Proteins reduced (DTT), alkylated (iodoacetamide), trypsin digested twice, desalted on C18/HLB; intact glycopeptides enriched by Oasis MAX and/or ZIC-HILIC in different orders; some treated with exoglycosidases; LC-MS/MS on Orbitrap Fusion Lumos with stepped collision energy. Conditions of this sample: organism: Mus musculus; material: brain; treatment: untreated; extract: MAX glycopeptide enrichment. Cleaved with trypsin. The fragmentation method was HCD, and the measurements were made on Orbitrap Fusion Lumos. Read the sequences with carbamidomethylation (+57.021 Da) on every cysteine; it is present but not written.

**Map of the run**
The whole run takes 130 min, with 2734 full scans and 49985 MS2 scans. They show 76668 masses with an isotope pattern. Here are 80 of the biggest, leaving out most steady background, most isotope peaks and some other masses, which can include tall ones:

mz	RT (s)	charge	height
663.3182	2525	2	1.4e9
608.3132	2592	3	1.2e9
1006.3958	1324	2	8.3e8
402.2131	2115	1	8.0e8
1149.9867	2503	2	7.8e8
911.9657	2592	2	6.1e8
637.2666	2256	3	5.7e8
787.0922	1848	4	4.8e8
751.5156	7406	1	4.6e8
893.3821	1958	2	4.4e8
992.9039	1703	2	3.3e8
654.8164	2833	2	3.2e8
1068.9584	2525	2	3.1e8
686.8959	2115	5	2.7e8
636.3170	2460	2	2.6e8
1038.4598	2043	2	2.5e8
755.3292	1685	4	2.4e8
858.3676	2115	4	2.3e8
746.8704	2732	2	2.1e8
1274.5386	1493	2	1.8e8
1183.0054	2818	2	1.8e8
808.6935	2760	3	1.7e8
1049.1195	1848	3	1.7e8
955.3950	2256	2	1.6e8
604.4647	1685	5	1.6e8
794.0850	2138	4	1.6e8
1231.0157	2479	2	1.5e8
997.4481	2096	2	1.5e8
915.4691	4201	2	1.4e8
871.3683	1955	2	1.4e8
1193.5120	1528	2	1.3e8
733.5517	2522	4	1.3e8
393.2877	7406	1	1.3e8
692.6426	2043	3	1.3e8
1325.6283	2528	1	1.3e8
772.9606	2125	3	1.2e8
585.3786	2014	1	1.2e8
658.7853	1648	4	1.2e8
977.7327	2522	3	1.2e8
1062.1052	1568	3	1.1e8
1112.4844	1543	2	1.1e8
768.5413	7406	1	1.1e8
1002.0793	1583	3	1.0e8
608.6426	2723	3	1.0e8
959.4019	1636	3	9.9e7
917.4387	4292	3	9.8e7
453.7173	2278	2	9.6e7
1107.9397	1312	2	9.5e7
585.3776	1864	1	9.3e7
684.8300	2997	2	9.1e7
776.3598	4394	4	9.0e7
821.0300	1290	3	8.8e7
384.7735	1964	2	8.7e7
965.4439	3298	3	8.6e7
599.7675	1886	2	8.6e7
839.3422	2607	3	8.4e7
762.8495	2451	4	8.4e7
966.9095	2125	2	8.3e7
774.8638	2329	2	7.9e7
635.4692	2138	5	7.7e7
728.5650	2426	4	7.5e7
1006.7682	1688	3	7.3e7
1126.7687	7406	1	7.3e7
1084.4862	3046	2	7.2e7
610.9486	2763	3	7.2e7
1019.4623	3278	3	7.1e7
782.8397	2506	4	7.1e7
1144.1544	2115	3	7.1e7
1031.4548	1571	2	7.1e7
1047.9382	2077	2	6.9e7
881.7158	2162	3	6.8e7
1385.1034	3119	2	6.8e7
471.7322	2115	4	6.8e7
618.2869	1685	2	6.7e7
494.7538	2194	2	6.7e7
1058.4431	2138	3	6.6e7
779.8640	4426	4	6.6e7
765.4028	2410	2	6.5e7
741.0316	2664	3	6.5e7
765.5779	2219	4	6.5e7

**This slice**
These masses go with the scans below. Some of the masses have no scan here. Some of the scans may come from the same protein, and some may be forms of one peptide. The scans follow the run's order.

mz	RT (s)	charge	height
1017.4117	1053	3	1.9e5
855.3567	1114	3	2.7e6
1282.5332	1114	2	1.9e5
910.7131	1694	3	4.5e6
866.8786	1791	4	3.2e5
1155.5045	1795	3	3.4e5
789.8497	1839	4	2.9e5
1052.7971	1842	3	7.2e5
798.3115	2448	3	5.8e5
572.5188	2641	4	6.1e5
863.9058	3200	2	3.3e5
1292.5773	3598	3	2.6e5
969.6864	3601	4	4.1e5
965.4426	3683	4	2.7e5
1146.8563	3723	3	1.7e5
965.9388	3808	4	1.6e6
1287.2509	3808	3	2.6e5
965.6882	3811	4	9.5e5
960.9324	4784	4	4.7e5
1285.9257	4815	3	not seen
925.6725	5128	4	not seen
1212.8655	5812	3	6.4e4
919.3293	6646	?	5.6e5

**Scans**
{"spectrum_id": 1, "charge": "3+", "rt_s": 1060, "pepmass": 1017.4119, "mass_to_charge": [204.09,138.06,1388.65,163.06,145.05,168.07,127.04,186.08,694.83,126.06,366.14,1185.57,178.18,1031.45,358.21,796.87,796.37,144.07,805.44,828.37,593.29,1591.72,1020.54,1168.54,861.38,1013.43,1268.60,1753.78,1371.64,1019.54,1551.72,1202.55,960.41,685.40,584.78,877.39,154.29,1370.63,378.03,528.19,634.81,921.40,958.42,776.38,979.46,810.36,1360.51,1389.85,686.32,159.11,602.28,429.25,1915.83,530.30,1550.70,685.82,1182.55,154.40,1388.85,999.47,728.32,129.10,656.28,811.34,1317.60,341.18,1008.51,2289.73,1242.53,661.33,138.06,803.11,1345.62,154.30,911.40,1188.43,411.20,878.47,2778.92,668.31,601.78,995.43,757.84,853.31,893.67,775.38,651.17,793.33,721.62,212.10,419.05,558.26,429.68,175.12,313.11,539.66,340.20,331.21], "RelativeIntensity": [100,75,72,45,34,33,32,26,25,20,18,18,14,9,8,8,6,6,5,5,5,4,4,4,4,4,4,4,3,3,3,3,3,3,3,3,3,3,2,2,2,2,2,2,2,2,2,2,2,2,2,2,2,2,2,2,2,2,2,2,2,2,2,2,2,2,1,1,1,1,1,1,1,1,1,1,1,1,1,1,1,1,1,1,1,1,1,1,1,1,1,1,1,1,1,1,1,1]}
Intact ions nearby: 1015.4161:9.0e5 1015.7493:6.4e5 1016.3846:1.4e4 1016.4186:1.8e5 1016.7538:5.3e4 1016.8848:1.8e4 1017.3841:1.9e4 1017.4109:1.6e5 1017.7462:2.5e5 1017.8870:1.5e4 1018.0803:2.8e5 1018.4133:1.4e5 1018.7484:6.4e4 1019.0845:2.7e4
Match: SVSHN(HexNAc2Hex9)MTAPNK
Reliability: high, 90%
Close rivals: none close
From: Gamma-aminobutyric acid receptor subunit alpha-4 (Gabra4, Q9D6F4)
Ions assigned:
y(3)	358.21
y(4)	429.25
y(5)	530.30
y(6)	661.33
y(7)	775.38
y(9)	999.47
b(4)	411.20
b(6)	656.28
b(8)	828.37
y(1)-18	129.10
y(3)-18	340.20
y(3)-17	341.18
b(8)-18	810.36
b(8)-17	811.34
a(2)	159.11
ox HexNAc fragment	138.06
ox HexNAc fragment	144.07
ox HexNAc-2H2O	168.07
ox HexNAc-H2O	186.08
ox HexNAc	204.09
ox HexHexNAc	366.14
ox Hex2HexNAc	528.19
Y0^2+	593.29
Y1^2+	694.83
Y2^2+	796.37
Y3^2+	877.39
Y4^2+	958.42
Y0	1185.57
Y1	1388.65
Y2	1591.72
Y3	1753.78
Y4	1915.83
internal PN	212.10
Y2^2+ iso1	796.87

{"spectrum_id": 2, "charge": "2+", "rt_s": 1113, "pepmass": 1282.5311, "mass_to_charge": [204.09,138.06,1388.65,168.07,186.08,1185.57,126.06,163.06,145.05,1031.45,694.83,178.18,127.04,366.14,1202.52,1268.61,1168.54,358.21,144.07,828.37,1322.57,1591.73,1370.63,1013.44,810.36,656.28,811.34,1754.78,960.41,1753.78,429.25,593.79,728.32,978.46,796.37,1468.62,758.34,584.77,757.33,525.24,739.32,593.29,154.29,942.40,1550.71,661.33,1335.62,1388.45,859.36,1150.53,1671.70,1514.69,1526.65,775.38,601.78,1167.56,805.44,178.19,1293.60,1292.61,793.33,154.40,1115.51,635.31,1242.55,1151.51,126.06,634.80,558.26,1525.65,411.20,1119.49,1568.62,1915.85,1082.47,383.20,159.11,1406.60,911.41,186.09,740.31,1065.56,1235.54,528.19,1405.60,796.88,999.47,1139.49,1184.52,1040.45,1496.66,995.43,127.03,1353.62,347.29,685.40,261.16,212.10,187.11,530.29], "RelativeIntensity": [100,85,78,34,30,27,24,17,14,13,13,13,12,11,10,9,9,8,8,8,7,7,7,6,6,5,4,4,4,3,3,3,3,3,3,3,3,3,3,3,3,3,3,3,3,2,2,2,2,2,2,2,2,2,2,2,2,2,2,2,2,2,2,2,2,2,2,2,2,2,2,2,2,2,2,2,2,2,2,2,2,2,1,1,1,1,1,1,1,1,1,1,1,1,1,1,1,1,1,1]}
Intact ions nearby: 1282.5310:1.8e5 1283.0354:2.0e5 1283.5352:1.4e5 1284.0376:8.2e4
Match: SVSHN(HexNAc2Hex6)MTAPNK
Reliability: high, 90%
Close rivals: none close
From: Gamma-aminobutyric acid receptor subunit alpha-4 (Gabra4, Q9D6F4)
Ions assigned:
y(2)	261.16
y(3)	358.21
y(4)	429.25
y(5)	530.29
y(6)	661.33
y(7)	775.38
y(9)	999.47
b(2)	187.11
b(4)	411.20
b(5)	525.24
b(6)	656.28
b(7)	757.33
b(8)	828.37
y(7)-17	758.34
b(7)-18	739.32
b(8)-18	810.36
b(8)-17	811.34
a(2)	159.11
a(4)	383.20
ox HexNAc fragment	138.06
ox HexNAc fragment	144.07
ox HexNAc-2H2O	168.07
ox HexNAc-H2O	186.08
ox HexNAc	204.09
ox HexHexNAc	366.14
ox Hex2HexNAc	528.19
Y0^2+	593.29
Y1^2+	694.83
Y2^2+	796.37
Y0	1185.57
Y1	1388.65
Y2	1591.73
Y3	1753.78
Y4	1915.85
internal PN	212.10
Y0^2+ iso1	593.79
Y3 iso1	1754.78

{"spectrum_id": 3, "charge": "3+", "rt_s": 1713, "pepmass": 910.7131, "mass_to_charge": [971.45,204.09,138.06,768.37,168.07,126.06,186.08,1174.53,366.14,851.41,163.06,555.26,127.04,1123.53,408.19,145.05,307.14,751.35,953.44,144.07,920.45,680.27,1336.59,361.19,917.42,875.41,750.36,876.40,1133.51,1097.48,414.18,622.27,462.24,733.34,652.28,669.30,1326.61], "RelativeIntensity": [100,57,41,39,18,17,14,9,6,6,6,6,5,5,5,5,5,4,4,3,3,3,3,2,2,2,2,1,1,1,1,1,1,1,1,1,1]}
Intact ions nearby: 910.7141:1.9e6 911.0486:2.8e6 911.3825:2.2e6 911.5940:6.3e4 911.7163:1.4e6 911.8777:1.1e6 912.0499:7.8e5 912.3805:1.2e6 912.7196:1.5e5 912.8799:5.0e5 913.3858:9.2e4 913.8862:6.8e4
Match: none found

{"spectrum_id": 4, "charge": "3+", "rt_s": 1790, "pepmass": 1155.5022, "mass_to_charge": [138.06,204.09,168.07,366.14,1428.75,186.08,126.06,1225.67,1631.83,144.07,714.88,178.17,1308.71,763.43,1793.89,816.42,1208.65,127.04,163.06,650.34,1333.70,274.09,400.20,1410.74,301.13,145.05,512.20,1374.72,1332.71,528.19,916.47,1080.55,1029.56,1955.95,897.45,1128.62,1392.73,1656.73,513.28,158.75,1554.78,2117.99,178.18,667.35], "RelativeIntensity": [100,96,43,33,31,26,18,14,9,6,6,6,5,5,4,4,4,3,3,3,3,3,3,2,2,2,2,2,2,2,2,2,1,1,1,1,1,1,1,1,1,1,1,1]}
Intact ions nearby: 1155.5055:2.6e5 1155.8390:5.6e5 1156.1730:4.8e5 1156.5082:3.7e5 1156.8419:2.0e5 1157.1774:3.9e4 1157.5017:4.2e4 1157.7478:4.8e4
Match: YHVLHINTTK with an N-glycan of about 2239 Da, composition not settled
Reliability: high, 90%
Close rivals: none close
From: Heparan sulfate 2-O-sulfotransferase 1 (Hs2st1, Q8R3H7)
Ions assigned:
b(2)	301.13
b(3)	400.20
b(4)	513.28
b(5)	650.34
b(6)	763.43
ox HexNAc fragment	138.06
ox HexNAc fragment	144.07
ox HexNAc-2H2O	168.07
ox HexNAc-H2O	186.08
ox HexNAc	204.09
ox HexHexNAc	366.14
ox HexHexNAcFuc	512.20
ox Hex2HexNAc	528.19
Y1^2+	714.88
Y2^2+	816.42
Y3^2+	897.45
Y0	1225.67
Y1	1428.75
Y2	1631.83
Y3	1793.89
Y4	1955.95
Y5	2117.99

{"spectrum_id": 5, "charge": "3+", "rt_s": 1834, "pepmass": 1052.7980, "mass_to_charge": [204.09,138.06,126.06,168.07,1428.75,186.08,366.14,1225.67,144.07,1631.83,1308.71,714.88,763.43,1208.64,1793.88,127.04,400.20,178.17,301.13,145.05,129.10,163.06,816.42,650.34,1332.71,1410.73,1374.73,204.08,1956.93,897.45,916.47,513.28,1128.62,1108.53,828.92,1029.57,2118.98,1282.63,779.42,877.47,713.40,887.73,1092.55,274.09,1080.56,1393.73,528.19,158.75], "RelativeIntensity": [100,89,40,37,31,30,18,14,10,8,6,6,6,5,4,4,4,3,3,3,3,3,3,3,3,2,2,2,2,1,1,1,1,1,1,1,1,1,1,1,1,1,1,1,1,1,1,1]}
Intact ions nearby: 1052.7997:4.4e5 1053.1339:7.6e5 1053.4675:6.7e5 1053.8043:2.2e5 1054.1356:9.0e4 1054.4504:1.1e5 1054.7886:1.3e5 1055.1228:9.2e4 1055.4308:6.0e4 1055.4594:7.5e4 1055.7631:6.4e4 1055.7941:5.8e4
Match: YHVLHINTTK plus an N-glycan near 1931 Da; its composition is open
Reliability: high, 90%
Close rivals: none close
From: Heparan sulfate 2-O-sulfotransferase 1 (Hs2st1, Q8R3H7)
Ions assigned:
y(6)	713.40
b(2)	301.13
b(3)	400.20
b(4)	513.28
b(5)	650.34
b(6)	763.43
b(7)	877.47
y(1)-18	129.10
ox HexNAc fragment	138.06
ox HexNAc fragment	144.07
ox HexNAc-2H2O	168.07
ox HexNAc-H2O	186.08
ox HexNAc	204.09
ox HexHexNAc	366.14
ox Hex2HexNAc	528.19
Y1^2+	714.88
Y2^2+	816.42
Y3^2+	897.45
Y0	1225.67
Y1	1428.75
Y2	1631.83
Y3	1793.88

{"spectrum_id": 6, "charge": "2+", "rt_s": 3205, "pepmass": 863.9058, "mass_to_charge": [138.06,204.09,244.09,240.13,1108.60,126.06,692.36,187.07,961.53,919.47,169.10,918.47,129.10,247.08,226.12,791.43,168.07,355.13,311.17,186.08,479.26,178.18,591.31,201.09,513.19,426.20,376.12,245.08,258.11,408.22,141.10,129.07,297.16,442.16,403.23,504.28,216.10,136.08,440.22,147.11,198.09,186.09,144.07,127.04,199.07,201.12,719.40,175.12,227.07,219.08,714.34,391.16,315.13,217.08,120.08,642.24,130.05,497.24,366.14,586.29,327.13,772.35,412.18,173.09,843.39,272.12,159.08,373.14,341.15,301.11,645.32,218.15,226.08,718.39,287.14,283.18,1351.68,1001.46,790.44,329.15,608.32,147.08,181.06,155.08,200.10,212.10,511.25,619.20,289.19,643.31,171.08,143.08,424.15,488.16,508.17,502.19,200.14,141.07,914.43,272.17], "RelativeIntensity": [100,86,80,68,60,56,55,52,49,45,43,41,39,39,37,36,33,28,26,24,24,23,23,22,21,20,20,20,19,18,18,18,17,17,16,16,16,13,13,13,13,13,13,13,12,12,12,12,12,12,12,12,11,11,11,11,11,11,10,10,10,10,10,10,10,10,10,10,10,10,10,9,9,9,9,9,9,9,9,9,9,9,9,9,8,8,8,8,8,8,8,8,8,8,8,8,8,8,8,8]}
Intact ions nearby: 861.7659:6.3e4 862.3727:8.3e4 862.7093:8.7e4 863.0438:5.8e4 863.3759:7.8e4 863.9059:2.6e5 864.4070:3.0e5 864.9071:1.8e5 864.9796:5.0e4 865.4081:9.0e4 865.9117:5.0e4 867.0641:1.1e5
Match: MDENEFVAVTSTNAAK
Reliability: very high, 99%
Close rivals: none close
From: Dihydropyrimidinase-related protein 4 (Dpysl4, O35098)
Ions assigned:
y(1)	147.11
y(2)	218.15
y(3)	289.19
y(4)	403.23
y(5)	504.28
y(6)	591.31
y(7)	692.36
y(8)	791.43
y(10)	961.53
y(11)	1108.60
y(13)	1351.68
b(2)	247.08
b(3)	376.12
b(5)	619.20
y(1)-18	129.10
y(2)-18	200.14
y(2)-17	201.12
a(2)	219.08
internal TNA	287.14
internal ENE-18	355.13
internal ENE	373.14
internal NEF	391.16
internal DENE	488.16
Imm-F	120.08

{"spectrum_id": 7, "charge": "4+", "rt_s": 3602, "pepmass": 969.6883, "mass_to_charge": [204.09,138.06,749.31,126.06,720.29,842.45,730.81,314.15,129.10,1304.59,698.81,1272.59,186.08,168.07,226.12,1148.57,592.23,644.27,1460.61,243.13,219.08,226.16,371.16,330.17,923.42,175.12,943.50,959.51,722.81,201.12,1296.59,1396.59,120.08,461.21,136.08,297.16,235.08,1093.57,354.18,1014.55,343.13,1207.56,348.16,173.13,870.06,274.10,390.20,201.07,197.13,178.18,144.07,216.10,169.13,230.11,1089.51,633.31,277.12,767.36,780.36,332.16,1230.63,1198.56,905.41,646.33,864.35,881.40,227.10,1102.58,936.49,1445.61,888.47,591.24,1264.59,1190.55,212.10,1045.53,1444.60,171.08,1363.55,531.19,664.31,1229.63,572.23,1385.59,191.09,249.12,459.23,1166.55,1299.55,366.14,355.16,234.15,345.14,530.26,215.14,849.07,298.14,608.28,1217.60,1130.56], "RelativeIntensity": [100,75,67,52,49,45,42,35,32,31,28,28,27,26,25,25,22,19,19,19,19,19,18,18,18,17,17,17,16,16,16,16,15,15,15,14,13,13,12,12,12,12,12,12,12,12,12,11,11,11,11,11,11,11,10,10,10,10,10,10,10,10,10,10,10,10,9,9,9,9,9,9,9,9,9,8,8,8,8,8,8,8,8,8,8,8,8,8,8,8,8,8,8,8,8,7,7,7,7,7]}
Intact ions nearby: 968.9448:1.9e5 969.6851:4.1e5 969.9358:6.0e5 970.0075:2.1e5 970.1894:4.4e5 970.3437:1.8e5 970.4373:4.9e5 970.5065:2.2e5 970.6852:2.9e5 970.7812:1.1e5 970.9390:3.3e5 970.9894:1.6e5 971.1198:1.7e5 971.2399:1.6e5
Match: MSLEFATGDSTQPN(deam)GGLSHTGTPKPPGVQM(ox)DQPCCR
Reliability: high, 90%
Close rivals: none close
From: Endophilin-A1 (Sh3gl2, Q62420)
Ions assigned:
y(1)	175.12
y(4)	592.23
y(5)	720.29
y(11)	1363.55
y(12)	1460.61
y(12)^2+	730.81
y(22)^2+	1198.56
y(24)^2+	1304.59
y(24)^3+	870.06
b(2)	219.08
b(3)	332.16
b(4)	461.21
b(5)	608.28
b(7)	780.36
y(12)-64^2+	698.81
y(22)-64^2+	1166.55
y(24)-64^2+	1272.59
b(2)-18	201.07
b(3)-18	314.15
a(2)	191.09
internal ATG-18	212.10
internal ATG	230.11
internal TGD	274.10
internal SLE	330.17
internal ATGD	345.14
internal EFA	348.16
internal LEF	390.20
internal PGVQM(ox)D	644.27
Imm-F	120.08

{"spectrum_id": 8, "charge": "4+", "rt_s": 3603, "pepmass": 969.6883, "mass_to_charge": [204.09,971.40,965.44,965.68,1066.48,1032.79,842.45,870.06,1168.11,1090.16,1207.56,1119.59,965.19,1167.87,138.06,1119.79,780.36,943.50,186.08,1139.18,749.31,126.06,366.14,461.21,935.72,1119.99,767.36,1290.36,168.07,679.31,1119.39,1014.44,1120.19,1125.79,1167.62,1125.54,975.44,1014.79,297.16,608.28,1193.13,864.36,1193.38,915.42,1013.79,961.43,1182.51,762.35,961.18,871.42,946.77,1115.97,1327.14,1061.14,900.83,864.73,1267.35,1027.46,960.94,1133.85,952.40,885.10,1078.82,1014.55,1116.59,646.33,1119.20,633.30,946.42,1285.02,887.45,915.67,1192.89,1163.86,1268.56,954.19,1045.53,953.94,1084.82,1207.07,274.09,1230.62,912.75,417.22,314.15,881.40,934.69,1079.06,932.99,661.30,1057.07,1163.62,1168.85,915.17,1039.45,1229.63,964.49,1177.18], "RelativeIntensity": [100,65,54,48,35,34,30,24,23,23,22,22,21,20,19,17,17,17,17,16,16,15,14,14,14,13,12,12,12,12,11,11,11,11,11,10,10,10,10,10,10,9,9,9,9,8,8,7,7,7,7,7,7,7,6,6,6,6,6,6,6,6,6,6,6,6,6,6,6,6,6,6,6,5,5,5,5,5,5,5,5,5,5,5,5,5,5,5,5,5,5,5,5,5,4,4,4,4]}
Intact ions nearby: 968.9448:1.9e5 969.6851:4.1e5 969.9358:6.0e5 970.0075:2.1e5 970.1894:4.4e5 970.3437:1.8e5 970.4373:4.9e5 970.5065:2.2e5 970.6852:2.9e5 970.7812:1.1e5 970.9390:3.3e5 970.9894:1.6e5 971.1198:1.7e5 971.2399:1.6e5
Match: MSLEFATGDSTQPN(deam)GGLSHTGTPKPPGVQM(ox)DQPCCR
Reliability: low, 40%
Close rivals: MSLEFATGDSTQPNGGLSHTGTPKPPGVQM(ox)DQPCCR picked at isotope +1 (very low, 10%); MSLEFATGDSTQPNGGLSHTGTPKPPGVQM(ox)DQPCCR(cit) (very low, 10%); MSLEFATGDSTQPNGGLSHTGTPKPPGVQ(deam)M(ox)DQPCCR (very low, 5%)
From: Endophilin-A1 (Sh3gl2, Q62420), if the peptide is right
Ions assigned (top candidate):
y(24)^3+	870.06
y(25)^3+	912.75
y(27)^3+	975.44
y(28)^3+	1013.79
y(29)^3+	1032.79
y(30)^3+	1066.48
y(31)^3+	1090.16
y(32)^3+	1139.18
y(34)^4+	915.17
b(4)	461.21
b(5)	608.28
b(6)	679.31
b(7)	780.36
b(9)	952.40
b(10)	1039.45
b(12)	1268.56
b(3)-18	314.15
b(6)-18	661.30
b(7)-18	762.35
prec-17^4+	965.44
y(34)^4+ iso1	915.42
y(34)^4+ iso2	915.67
prec-17^4+ iso1	965.68

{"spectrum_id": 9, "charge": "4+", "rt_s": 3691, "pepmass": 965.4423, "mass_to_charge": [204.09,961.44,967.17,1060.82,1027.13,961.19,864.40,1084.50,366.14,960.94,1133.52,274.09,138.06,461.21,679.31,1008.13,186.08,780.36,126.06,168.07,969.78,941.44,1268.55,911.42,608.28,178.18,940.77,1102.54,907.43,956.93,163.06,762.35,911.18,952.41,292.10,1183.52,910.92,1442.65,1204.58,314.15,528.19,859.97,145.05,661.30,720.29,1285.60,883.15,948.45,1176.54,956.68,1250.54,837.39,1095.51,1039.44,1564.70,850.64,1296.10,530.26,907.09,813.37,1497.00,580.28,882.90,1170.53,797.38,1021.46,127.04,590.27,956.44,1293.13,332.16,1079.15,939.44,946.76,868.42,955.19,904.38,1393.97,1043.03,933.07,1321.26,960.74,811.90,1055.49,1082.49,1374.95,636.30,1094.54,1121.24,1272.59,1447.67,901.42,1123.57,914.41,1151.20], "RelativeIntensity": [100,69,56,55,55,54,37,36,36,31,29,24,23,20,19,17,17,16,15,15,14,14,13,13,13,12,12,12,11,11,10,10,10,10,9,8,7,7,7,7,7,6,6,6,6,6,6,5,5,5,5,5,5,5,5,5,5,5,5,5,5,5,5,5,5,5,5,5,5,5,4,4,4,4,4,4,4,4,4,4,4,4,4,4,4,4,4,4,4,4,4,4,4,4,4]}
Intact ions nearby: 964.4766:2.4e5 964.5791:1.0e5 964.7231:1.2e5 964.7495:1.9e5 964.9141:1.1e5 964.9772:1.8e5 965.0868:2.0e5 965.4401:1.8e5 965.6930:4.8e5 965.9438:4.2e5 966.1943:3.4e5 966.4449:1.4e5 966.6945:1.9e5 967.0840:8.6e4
Compared with scan 7, the neutral mass is about 16.98 Da lighter. The peaks in common include that scan's b(3), b(4), b(5), b(7) and y(5). Shifted by that mass, divided by the ion's charge: scan 7's y(24)^2+ to 1296.10, y(24)^3+ to 864.40.
Match: MSLEFATGDSTQPNGGLSHTGTPKPPGVQMDQPCCR
Reliability: high, 90%
Close rivals: none close
From: Endophilin-A1 (Sh3gl2, Q62420)
Ions assigned:
y(5)	720.29
y(24)^2+	1296.10
y(24)^3+	864.40
y(25)^3+	907.09
y(26)^3+	940.77
y(27)^3+	969.78
y(28)^3+	1008.13
y(29)^3+	1027.13
y(30)^3+	1060.82
y(31)^3+	1084.50
y(33)^3+	1176.54
y(34)^4+	910.92
b(3)	332.16
b(4)	461.21
b(5)	608.28
b(6)	679.31
b(7)	780.36
b(8)	837.39
b(9)	952.41
b(10)	1039.44
b(12)	1268.55
y(17)-17^2+	956.44
b(3)-18	314.15
b(5)-18	590.27
b(6)-18	661.30
b(7)-18	762.35
b(12)-18	1250.54
b(19)-18^2+	956.93
a(5)	580.28
prec-18^4+	960.94
prec-17^4+	961.19
y(25)^3+ iso1	907.43
y(34)^4+ iso1	911.18
y(34)^4+ iso2	911.42
prec-17^4+ iso1	961.44

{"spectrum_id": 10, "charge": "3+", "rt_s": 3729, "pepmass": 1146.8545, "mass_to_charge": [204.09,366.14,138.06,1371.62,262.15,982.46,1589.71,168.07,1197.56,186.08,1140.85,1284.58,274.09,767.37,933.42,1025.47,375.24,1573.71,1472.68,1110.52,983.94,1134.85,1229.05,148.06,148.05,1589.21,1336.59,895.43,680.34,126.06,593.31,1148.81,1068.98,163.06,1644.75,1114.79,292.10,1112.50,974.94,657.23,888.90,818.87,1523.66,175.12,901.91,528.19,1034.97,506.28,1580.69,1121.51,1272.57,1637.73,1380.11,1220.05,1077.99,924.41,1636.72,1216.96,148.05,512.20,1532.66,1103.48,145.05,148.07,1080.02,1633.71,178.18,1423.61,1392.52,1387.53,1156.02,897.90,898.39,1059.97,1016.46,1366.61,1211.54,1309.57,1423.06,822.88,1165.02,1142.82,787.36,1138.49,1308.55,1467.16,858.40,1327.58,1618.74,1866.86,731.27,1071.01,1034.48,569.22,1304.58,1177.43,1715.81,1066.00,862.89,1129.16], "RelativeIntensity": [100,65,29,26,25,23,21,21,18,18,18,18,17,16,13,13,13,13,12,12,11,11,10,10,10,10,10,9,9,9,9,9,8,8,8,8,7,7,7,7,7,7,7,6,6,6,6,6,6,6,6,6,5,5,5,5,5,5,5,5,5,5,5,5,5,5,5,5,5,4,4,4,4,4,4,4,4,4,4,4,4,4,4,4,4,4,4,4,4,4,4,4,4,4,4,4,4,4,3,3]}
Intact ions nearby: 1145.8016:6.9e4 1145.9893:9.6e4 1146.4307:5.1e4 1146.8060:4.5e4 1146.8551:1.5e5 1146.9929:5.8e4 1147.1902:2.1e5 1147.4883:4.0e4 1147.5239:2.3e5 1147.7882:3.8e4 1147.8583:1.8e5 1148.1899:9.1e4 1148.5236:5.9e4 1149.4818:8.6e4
Match: GSMTSLESSHSGFSQLSAATTSSSQSQSSSMISR
Reliability: very high, 99%
Close rivals: none close
From: SEC14-like protein 1 (Sec14l1, A8Y5H7)
Ions assigned:
y(1)	175.12
y(2)	262.15
y(3)	375.24
y(4)	506.28
y(5)	593.31
y(6)	680.34
y(7)	767.37
y(8)	895.43
y(9)	982.46
y(10)	1110.52
y(11)	1197.56
y(12)	1284.58
y(13)	1371.62
y(14)	1472.68
y(15)	1573.71
y(15)^2+	787.36
y(16)	1644.75
y(16)^2+	822.88
y(17)^2+	858.40
y(18)^2+	901.91
y(21)^2+	1066.00
b(13)	1308.55
b(15)	1523.66
b(16)	1636.72
b(16)^2+	818.87
b(18)^2+	897.90
b(19)^2+	933.42
b(20)^2+	983.94
b(21)^2+	1034.48
b(22)^2+	1077.99
b(23)^2+	1121.51
b(24)^2+	1165.02
b(25)^2+	1229.05
b(26)^2+	1272.57
b(27)^2+	1336.59
b(28)^2+	1380.11
b(29)^2+	1423.61
b(30)^2+	1467.16
b(31)^2+	1532.66
b(32)^2+	1589.21
b(18)-18^2+	888.90
b(19)-18^2+	924.41
b(20)-18^2+	974.94
b(21)-18^2+	1025.47
b(22)-18^2+	1068.98
b(23)-18^2+	1112.50
b(24)-18^2+	1156.02
b(25)-18^2+	1220.05
b(27)-18^2+	1327.58
b(32)-17^2+	1580.69
prec-18^3+	1140.85
b(21)^2+ iso1	1034.97
b(32)^2+ iso1	1589.71
b(16) iso1	1637.73

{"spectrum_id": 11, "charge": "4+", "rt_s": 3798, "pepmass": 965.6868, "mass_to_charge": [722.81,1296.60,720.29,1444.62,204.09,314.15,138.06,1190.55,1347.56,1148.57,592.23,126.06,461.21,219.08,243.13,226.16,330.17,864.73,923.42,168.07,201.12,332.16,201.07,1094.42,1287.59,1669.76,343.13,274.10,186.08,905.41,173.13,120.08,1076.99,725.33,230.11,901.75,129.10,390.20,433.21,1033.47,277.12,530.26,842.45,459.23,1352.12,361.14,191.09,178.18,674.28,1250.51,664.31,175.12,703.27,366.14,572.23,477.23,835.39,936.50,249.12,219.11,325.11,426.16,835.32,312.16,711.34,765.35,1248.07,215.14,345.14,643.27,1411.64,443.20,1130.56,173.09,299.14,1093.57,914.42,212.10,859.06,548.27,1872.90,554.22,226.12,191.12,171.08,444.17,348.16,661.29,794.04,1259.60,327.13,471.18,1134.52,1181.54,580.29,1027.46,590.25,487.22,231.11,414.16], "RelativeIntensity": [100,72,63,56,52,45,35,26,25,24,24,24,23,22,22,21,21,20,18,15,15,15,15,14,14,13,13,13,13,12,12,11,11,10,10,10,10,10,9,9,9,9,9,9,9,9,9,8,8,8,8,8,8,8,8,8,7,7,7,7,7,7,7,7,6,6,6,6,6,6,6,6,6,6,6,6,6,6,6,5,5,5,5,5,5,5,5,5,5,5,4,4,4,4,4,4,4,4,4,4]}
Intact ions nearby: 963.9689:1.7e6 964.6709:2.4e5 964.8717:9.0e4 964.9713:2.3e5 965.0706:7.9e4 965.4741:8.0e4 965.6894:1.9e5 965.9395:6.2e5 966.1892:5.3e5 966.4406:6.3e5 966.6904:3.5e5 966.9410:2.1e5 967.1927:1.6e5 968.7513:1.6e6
Against scan 9, this peptide measures about 0.98 Da heavier. Recurring here: that scan's b(3), b(4) and y(5). Moved by the same mass, divided by the ion's charge: that scan's y(24)^2+ to 1296.60, y(24)^3+ to 864.73, y(29)^3+ to 1027.46.
Match: MSLEFATGDSTQPN(deam)GGLSHTGTPKPPGVQMDQPCCR
Reliability: very high, 98%
Close rivals: none close
From: Endophilin-A1 (Sh3gl2, Q62420)
Ions assigned:
y(1)	175.12
y(4)	592.23
y(5)	720.29
y(6)	835.32
y(8)	1094.42
y(10)	1250.51
y(11)	1347.56
y(11)^2+	674.28
y(12)	1444.62
y(12)^2+	722.81
y(14)	1669.76
y(14)^2+	835.39
y(16)^2+	914.42
y(18)^2+	1033.47
y(19)^2+	1076.99
y(22)^2+	1190.55
y(22)^3+	794.04
y(23)^2+	1248.07
y(24)^2+	1296.60
y(24)^3+	864.73
y(29)^3+	1027.46
b(2)	219.08
b(3)	332.16
b(4)	461.21
y(5)-17	703.27
y(16)-18^2+	905.41
y(22)-18^2+	1181.54
y(24)-18^2+	1287.59
y(25)-17^2+	1352.12
b(2)-18	201.07
b(3)-18	314.15
b(4)-18	443.20
a(2)	191.09
a(4)	433.21
internal AT	173.09
internal SL-28	173.13
internal FA-28	191.12
internal SL	201.12
internal TQ-18	212.10
internal LE-28	215.14
internal FA	219.11
internal QP	226.12
internal PK	226.16
internal TQ	230.11
internal LE	243.13
internal EF-28	249.12
internal TGD	274.10
internal EF	277.12
internal SLE-18	312.16
internal PN(deam)GG	327.13
internal SLE	330.17
internal ATGD	345.14
internal EFA	348.16
internal TGDS	361.14
internal LEF	390.20
internal SLEF	477.23
Imm-F	120.08

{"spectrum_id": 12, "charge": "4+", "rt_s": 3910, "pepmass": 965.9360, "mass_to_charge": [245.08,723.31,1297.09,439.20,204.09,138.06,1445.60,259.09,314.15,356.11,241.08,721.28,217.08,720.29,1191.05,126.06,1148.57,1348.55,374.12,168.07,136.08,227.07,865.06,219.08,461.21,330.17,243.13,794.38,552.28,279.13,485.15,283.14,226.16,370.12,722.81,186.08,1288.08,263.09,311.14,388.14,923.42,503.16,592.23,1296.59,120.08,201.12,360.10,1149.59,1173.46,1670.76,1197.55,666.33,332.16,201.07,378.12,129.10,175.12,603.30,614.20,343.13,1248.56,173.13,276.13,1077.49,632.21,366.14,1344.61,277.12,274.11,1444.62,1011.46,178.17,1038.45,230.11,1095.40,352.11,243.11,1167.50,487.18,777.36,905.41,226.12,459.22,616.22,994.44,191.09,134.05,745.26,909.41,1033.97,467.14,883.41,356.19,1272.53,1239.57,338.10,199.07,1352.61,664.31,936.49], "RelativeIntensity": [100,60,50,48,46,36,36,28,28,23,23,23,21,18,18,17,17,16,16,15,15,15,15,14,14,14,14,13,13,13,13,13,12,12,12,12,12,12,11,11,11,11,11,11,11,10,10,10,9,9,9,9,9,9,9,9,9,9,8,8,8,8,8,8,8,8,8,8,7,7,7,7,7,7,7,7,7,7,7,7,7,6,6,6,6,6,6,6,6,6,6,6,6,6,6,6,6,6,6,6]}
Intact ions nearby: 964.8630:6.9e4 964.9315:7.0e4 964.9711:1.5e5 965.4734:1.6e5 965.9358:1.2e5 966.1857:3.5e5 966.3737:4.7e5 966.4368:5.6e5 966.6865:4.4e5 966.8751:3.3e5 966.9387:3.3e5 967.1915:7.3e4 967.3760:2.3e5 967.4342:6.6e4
Match: MSLEFATGDSTQPN(deam)GGLSHTGTPKPPGVQ(deam)MDQPCCR
Reliability: low, 50%
Close rivals: MSLEFATGDSTQPN(deam)GGLSHTGTPKPPGVQMDQ(deam)PCCR (low, 40%)
From: Endophilin-A1 (Sh3gl2, Q62420)
Ions assigned (top candidate):
y(1)	175.12
y(4)	592.23
y(5)	720.29
y(8)	1095.40
y(11)	1348.55
y(12)	1445.60
y(12)^2+	723.31
y(14)	1670.76
y(18)^2+	1033.97
y(19)^2+	1077.49
y(22)^2+	1191.05
y(23)^2+	1248.56
y(24)^2+	1297.09
y(24)^3+	865.06
b(2)	219.08
b(3)	332.16
b(4)	461.21
y(24)-18^2+	1288.08
y(25)-17^2+	1352.61
b(2)-18	201.07
b(3)-18	314.15
a(2)	191.09
internal ATG	230.11
internal TGD	274.11
internal SLE	330.17
Imm-F	120.08

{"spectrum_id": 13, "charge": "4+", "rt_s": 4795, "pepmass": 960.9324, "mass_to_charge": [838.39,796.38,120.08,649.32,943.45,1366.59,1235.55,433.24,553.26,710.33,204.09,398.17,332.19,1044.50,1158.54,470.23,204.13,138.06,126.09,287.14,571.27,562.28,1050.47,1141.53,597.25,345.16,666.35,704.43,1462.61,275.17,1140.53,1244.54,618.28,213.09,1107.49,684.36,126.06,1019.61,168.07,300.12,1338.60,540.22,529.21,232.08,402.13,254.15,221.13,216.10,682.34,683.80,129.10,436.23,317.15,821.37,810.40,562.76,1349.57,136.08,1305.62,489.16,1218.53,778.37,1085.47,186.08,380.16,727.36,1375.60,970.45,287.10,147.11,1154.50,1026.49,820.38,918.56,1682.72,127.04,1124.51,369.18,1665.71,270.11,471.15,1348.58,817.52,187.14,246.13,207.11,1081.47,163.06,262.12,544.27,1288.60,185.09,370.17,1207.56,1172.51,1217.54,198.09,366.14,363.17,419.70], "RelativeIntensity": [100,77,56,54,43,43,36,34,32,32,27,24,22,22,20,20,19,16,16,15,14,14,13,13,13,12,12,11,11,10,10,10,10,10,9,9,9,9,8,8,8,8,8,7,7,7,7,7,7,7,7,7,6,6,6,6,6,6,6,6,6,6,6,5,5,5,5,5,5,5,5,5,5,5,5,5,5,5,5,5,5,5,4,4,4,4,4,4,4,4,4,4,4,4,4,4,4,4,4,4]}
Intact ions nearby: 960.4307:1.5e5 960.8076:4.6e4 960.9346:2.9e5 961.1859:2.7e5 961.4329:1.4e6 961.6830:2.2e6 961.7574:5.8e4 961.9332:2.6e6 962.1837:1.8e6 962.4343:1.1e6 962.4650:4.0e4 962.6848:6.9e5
Match: not identified

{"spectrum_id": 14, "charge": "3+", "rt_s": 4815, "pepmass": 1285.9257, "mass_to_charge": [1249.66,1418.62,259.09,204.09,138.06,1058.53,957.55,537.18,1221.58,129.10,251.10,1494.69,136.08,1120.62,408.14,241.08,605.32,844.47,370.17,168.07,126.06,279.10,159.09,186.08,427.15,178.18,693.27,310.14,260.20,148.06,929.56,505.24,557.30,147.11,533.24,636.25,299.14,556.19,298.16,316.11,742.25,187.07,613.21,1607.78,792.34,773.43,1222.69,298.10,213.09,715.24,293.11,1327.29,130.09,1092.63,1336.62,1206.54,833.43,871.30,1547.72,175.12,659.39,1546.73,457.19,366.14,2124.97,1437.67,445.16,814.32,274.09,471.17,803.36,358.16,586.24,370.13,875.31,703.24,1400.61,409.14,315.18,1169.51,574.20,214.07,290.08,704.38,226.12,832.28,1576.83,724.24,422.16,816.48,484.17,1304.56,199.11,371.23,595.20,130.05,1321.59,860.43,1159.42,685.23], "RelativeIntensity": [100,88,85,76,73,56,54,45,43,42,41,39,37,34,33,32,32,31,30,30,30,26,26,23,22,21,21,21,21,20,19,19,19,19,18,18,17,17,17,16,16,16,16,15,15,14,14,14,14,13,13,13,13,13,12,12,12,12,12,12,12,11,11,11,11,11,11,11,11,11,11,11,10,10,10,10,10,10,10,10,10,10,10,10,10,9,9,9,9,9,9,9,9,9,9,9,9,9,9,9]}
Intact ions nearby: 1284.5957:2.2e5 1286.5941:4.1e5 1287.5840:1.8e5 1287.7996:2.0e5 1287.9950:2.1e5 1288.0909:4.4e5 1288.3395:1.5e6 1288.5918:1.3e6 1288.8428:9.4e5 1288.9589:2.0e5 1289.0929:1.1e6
Match: RFEIINAIYEPTEEECEWKPDEEDEVSEELK
Reliability: very high, 99%
Close rivals: none close
From: Nucleosome assembly protein 1-like 1 (Nap1l1, P28656)
Ions assigned:
y(1)	147.11
y(2)	260.20
y(5)	605.32
y(6)	704.38
y(7)	833.43
y(10)	1206.54
y(12)	1418.62
y(13)	1546.73
b(5)	659.39
b(6)	773.43
b(7)	844.47
b(8)	957.55
b(9)	1120.62
b(10)	1249.66
y(1)-18	129.10
y(1)-17	130.09
y(3)-18	371.23
y(12)-18	1400.61
a(7)	816.48
a(8)	929.56
a(9)	1092.63
internal EPTE	457.19
internal PDEE	471.17
internal PDEEDE	715.24
Imm-Y	136.08
Imm-W	159.09
y(13) iso1	1547.72

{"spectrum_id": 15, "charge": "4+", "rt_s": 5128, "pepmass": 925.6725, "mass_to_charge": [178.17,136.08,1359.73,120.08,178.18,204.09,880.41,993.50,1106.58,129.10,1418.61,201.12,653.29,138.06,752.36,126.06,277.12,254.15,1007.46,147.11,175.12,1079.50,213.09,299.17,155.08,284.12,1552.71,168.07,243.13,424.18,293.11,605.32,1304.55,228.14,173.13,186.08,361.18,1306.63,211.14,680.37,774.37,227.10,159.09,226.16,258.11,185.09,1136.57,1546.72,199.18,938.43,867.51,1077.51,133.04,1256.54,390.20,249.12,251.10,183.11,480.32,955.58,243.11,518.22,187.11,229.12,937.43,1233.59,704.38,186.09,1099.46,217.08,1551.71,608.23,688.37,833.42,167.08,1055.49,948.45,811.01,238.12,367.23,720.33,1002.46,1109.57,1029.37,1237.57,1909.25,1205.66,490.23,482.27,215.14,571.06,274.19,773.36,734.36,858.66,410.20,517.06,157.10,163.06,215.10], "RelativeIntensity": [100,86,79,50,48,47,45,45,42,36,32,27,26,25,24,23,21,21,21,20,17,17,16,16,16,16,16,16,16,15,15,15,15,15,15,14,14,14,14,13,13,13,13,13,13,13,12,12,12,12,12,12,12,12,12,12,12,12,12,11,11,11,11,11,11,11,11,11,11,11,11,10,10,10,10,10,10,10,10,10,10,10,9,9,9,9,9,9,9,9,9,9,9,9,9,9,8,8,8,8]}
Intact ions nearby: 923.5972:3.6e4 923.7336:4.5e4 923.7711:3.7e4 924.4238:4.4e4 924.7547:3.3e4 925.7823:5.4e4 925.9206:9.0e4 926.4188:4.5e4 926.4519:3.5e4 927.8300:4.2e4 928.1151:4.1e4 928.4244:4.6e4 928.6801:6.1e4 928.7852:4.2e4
Compared with scan 14, this peptide measures about 156.09 Da lighter. The peaks in common include scan 14's y(1), y(5), y(6), y(7) and y(13). Moved by the same mass: that scan's b(7) to 688.37 (b(6) here).
Match: FEIINAIYEPTEEECEWKPDEEDEVSEELK
Reliability: high, 90%
Close rivals: none close
From: Nucleosome assembly protein 1-like 1 (Nap1l1, P28656)
Ions assigned:
y(1)	147.11
y(5)	605.32
y(6)	704.38
y(7)	833.42
y(8)	948.45
y(13)	1546.72
b(2)	277.12
b(3)	390.20
b(6)	688.37
y(1)-18	129.10
a(2)	249.12
Imm-F	120.08
Imm-C(cam)	133.04
Imm-Y	136.08
Imm-W	159.09

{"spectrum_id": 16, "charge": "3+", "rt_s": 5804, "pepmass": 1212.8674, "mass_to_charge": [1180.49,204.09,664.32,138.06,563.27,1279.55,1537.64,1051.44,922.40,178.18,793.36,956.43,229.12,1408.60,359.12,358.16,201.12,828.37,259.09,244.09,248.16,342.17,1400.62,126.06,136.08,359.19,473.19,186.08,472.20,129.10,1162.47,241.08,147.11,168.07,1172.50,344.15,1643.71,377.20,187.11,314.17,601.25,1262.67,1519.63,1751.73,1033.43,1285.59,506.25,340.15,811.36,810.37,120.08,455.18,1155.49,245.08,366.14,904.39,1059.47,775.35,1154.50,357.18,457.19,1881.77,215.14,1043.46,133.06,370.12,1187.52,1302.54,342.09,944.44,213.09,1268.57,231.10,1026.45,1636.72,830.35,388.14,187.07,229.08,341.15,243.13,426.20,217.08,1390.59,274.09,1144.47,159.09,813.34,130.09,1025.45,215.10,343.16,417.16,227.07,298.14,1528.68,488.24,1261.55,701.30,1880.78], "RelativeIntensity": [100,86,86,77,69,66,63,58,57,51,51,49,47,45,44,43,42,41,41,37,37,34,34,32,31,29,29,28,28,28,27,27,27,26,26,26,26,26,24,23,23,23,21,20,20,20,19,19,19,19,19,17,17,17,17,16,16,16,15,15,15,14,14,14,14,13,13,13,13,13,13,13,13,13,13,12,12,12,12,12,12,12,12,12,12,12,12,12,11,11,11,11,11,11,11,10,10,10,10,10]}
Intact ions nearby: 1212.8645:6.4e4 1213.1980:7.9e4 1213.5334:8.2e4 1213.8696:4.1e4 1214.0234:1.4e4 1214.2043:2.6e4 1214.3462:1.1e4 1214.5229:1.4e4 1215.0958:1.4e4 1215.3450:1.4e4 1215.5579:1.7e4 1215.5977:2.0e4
Match: (ac)-ADIDNKEQSELDQDLEDVEEVEEEETGEETK
Reliability: very high, 99%
Close rivals: none close
From: Nucleosome assembly protein 1-like 1 (Nap1l1, P28656)
Ions assigned:
y(1)	147.11
y(2)	248.16
y(3)	377.20
y(4)	506.25
y(5)	563.27
y(6)	664.32
y(7)	793.36
y(8)	922.40
y(9)	1051.44
y(10)	1180.49
y(11)	1279.55
y(12)	1408.60
y(13)	1537.64
y(14)	1636.72
y(15)	1751.73
y(16)	1880.78
b(2)	229.08
b(3)	342.17
b(4)	457.19
b(7)	828.37
b(8)	956.43
b(9)	1043.46
b(10)	1172.50
b(11)	1285.59
b(12)	1400.62
b(13)	1528.68
b(14)	1643.71
y(1)-18	129.10
y(1)-17	130.09
y(3)-18	359.19
y(4)-18	488.24
y(7)-18	775.35
y(8)-18	904.39
y(9)-18	1033.43
y(10)-18	1162.47
y(11)-18	1261.55
y(12)-18	1390.59
y(13)-18	1519.63
b(7)-18	810.37
b(9)-18	1025.45
b(9)-17	1026.45
b(10)-18	1154.50
b(11)-17	1268.57
b(14)-18^2+	813.34
a(3)	314.17
internal GE	187.07
internal DV-28	187.11
internal DI-28	201.12
internal ET-18	213.09
internal DV	215.10
internal EL-28	215.14
internal SE	217.08
internal ED-18	227.07
internal DI	229.12
internal ET	231.10
internal EE-18	241.08
internal EL	243.13
internal DQ	244.09
internal ED	245.08
internal EE	259.09
internal ELD-18	340.15
internal DID	344.15
internal LDQ	357.18
internal ELD	358.16
internal DQD	359.12
internal EEE-18	370.12
internal EEE	388.14
internal EETG	417.16
internal LDQD	472.20
internal DLED	473.19
b(10)-18 iso1	1155.49
y(16) iso1	1881.77

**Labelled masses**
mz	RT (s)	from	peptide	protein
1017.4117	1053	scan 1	SVSHN(HexNAc2Hex9)MTAPNK	Gabra4
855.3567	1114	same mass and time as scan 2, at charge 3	SVSHN(HexNAc2Hex6)MTAPNK	Gabra4
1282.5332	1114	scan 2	SVSHN(HexNAc2Hex6)MTAPNK	Gabra4
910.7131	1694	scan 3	no label	-
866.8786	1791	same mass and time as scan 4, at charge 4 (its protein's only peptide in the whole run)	YHVLHINTTK with an N-glycan of about 2239 Da, composition not settled	Hs2st1 (rests on one peptide)
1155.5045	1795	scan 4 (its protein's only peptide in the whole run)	YHVLHINTTK with an N-glycan of about 2239 Da, composition not settled	Hs2st1 (rests on one peptide)
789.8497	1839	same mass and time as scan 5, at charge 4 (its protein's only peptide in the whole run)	YHVLHINTTK, glycosylated (about 1931 Da of glycan, composition uncertain)	Hs2st1 (rests on one peptide)
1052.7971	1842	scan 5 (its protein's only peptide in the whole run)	YHVLHINTTK plus an N-glycan near 1931 Da; its composition is open	Hs2st1 (rests on one peptide)
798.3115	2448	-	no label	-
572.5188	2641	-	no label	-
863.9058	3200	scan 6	MDENEFVAVTSTNAAK	Dpysl4
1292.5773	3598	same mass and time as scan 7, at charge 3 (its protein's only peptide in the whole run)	MSLEFATGDSTQPN(deam)GGLSHTGTPKPPGVQM(ox)DQPCCR	Sh3gl2 (rests on one peptide)
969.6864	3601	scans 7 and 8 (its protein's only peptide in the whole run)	MSLEFATGDSTQPN(deam)GGLSHTGTPKPPGVQM(ox)DQPCCR	Sh3gl2 (rests on one peptide)
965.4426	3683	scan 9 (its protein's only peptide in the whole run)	MSLEFATGDSTQPNGGLSHTGTPKPPGVQMDQPCCR	Sh3gl2 (rests on one peptide)
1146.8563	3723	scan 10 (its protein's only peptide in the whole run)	GSMTSLESSHSGFSQLSAATTSSSQSQSSSMISR	Sec14l1 (rests on one peptide)
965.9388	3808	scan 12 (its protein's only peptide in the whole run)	MSLEFATGDSTQPN(deam)GGLSHTGTPKPPGVQ(deam)MDQPCCR (site uncertain)	Sh3gl2 (rests on one peptide)
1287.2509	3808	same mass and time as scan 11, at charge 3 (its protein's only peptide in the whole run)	MSLEFATGDSTQPN(deam)GGLSHTGTPKPPGVQMDQPCCR	Sh3gl2 (rests on one peptide)
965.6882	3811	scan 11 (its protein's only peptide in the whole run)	MSLEFATGDSTQPN(deam)GGLSHTGTPKPPGVQMDQPCCR	Sh3gl2 (rests on one peptide)
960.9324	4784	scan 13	no label	-
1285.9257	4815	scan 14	RFEIINAIYEPTEEECEWKPDEEDEVSEELK	Nap1l1
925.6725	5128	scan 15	FEIINAIYEPTEEECEWKPDEEDEVSEELK	Nap1l1
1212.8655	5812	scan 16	(ac)-ADIDNKEQSELDQDLEDVEEVEEEETGEETK	Nap1l1
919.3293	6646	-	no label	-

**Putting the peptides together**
- Scans 14, 15 and 16: 3 peptides of Nucleosome assembly protein 1-like 1 (Nap1l1, P28656). These scans cover residues 2-32 and 117-147 of its 391 residues.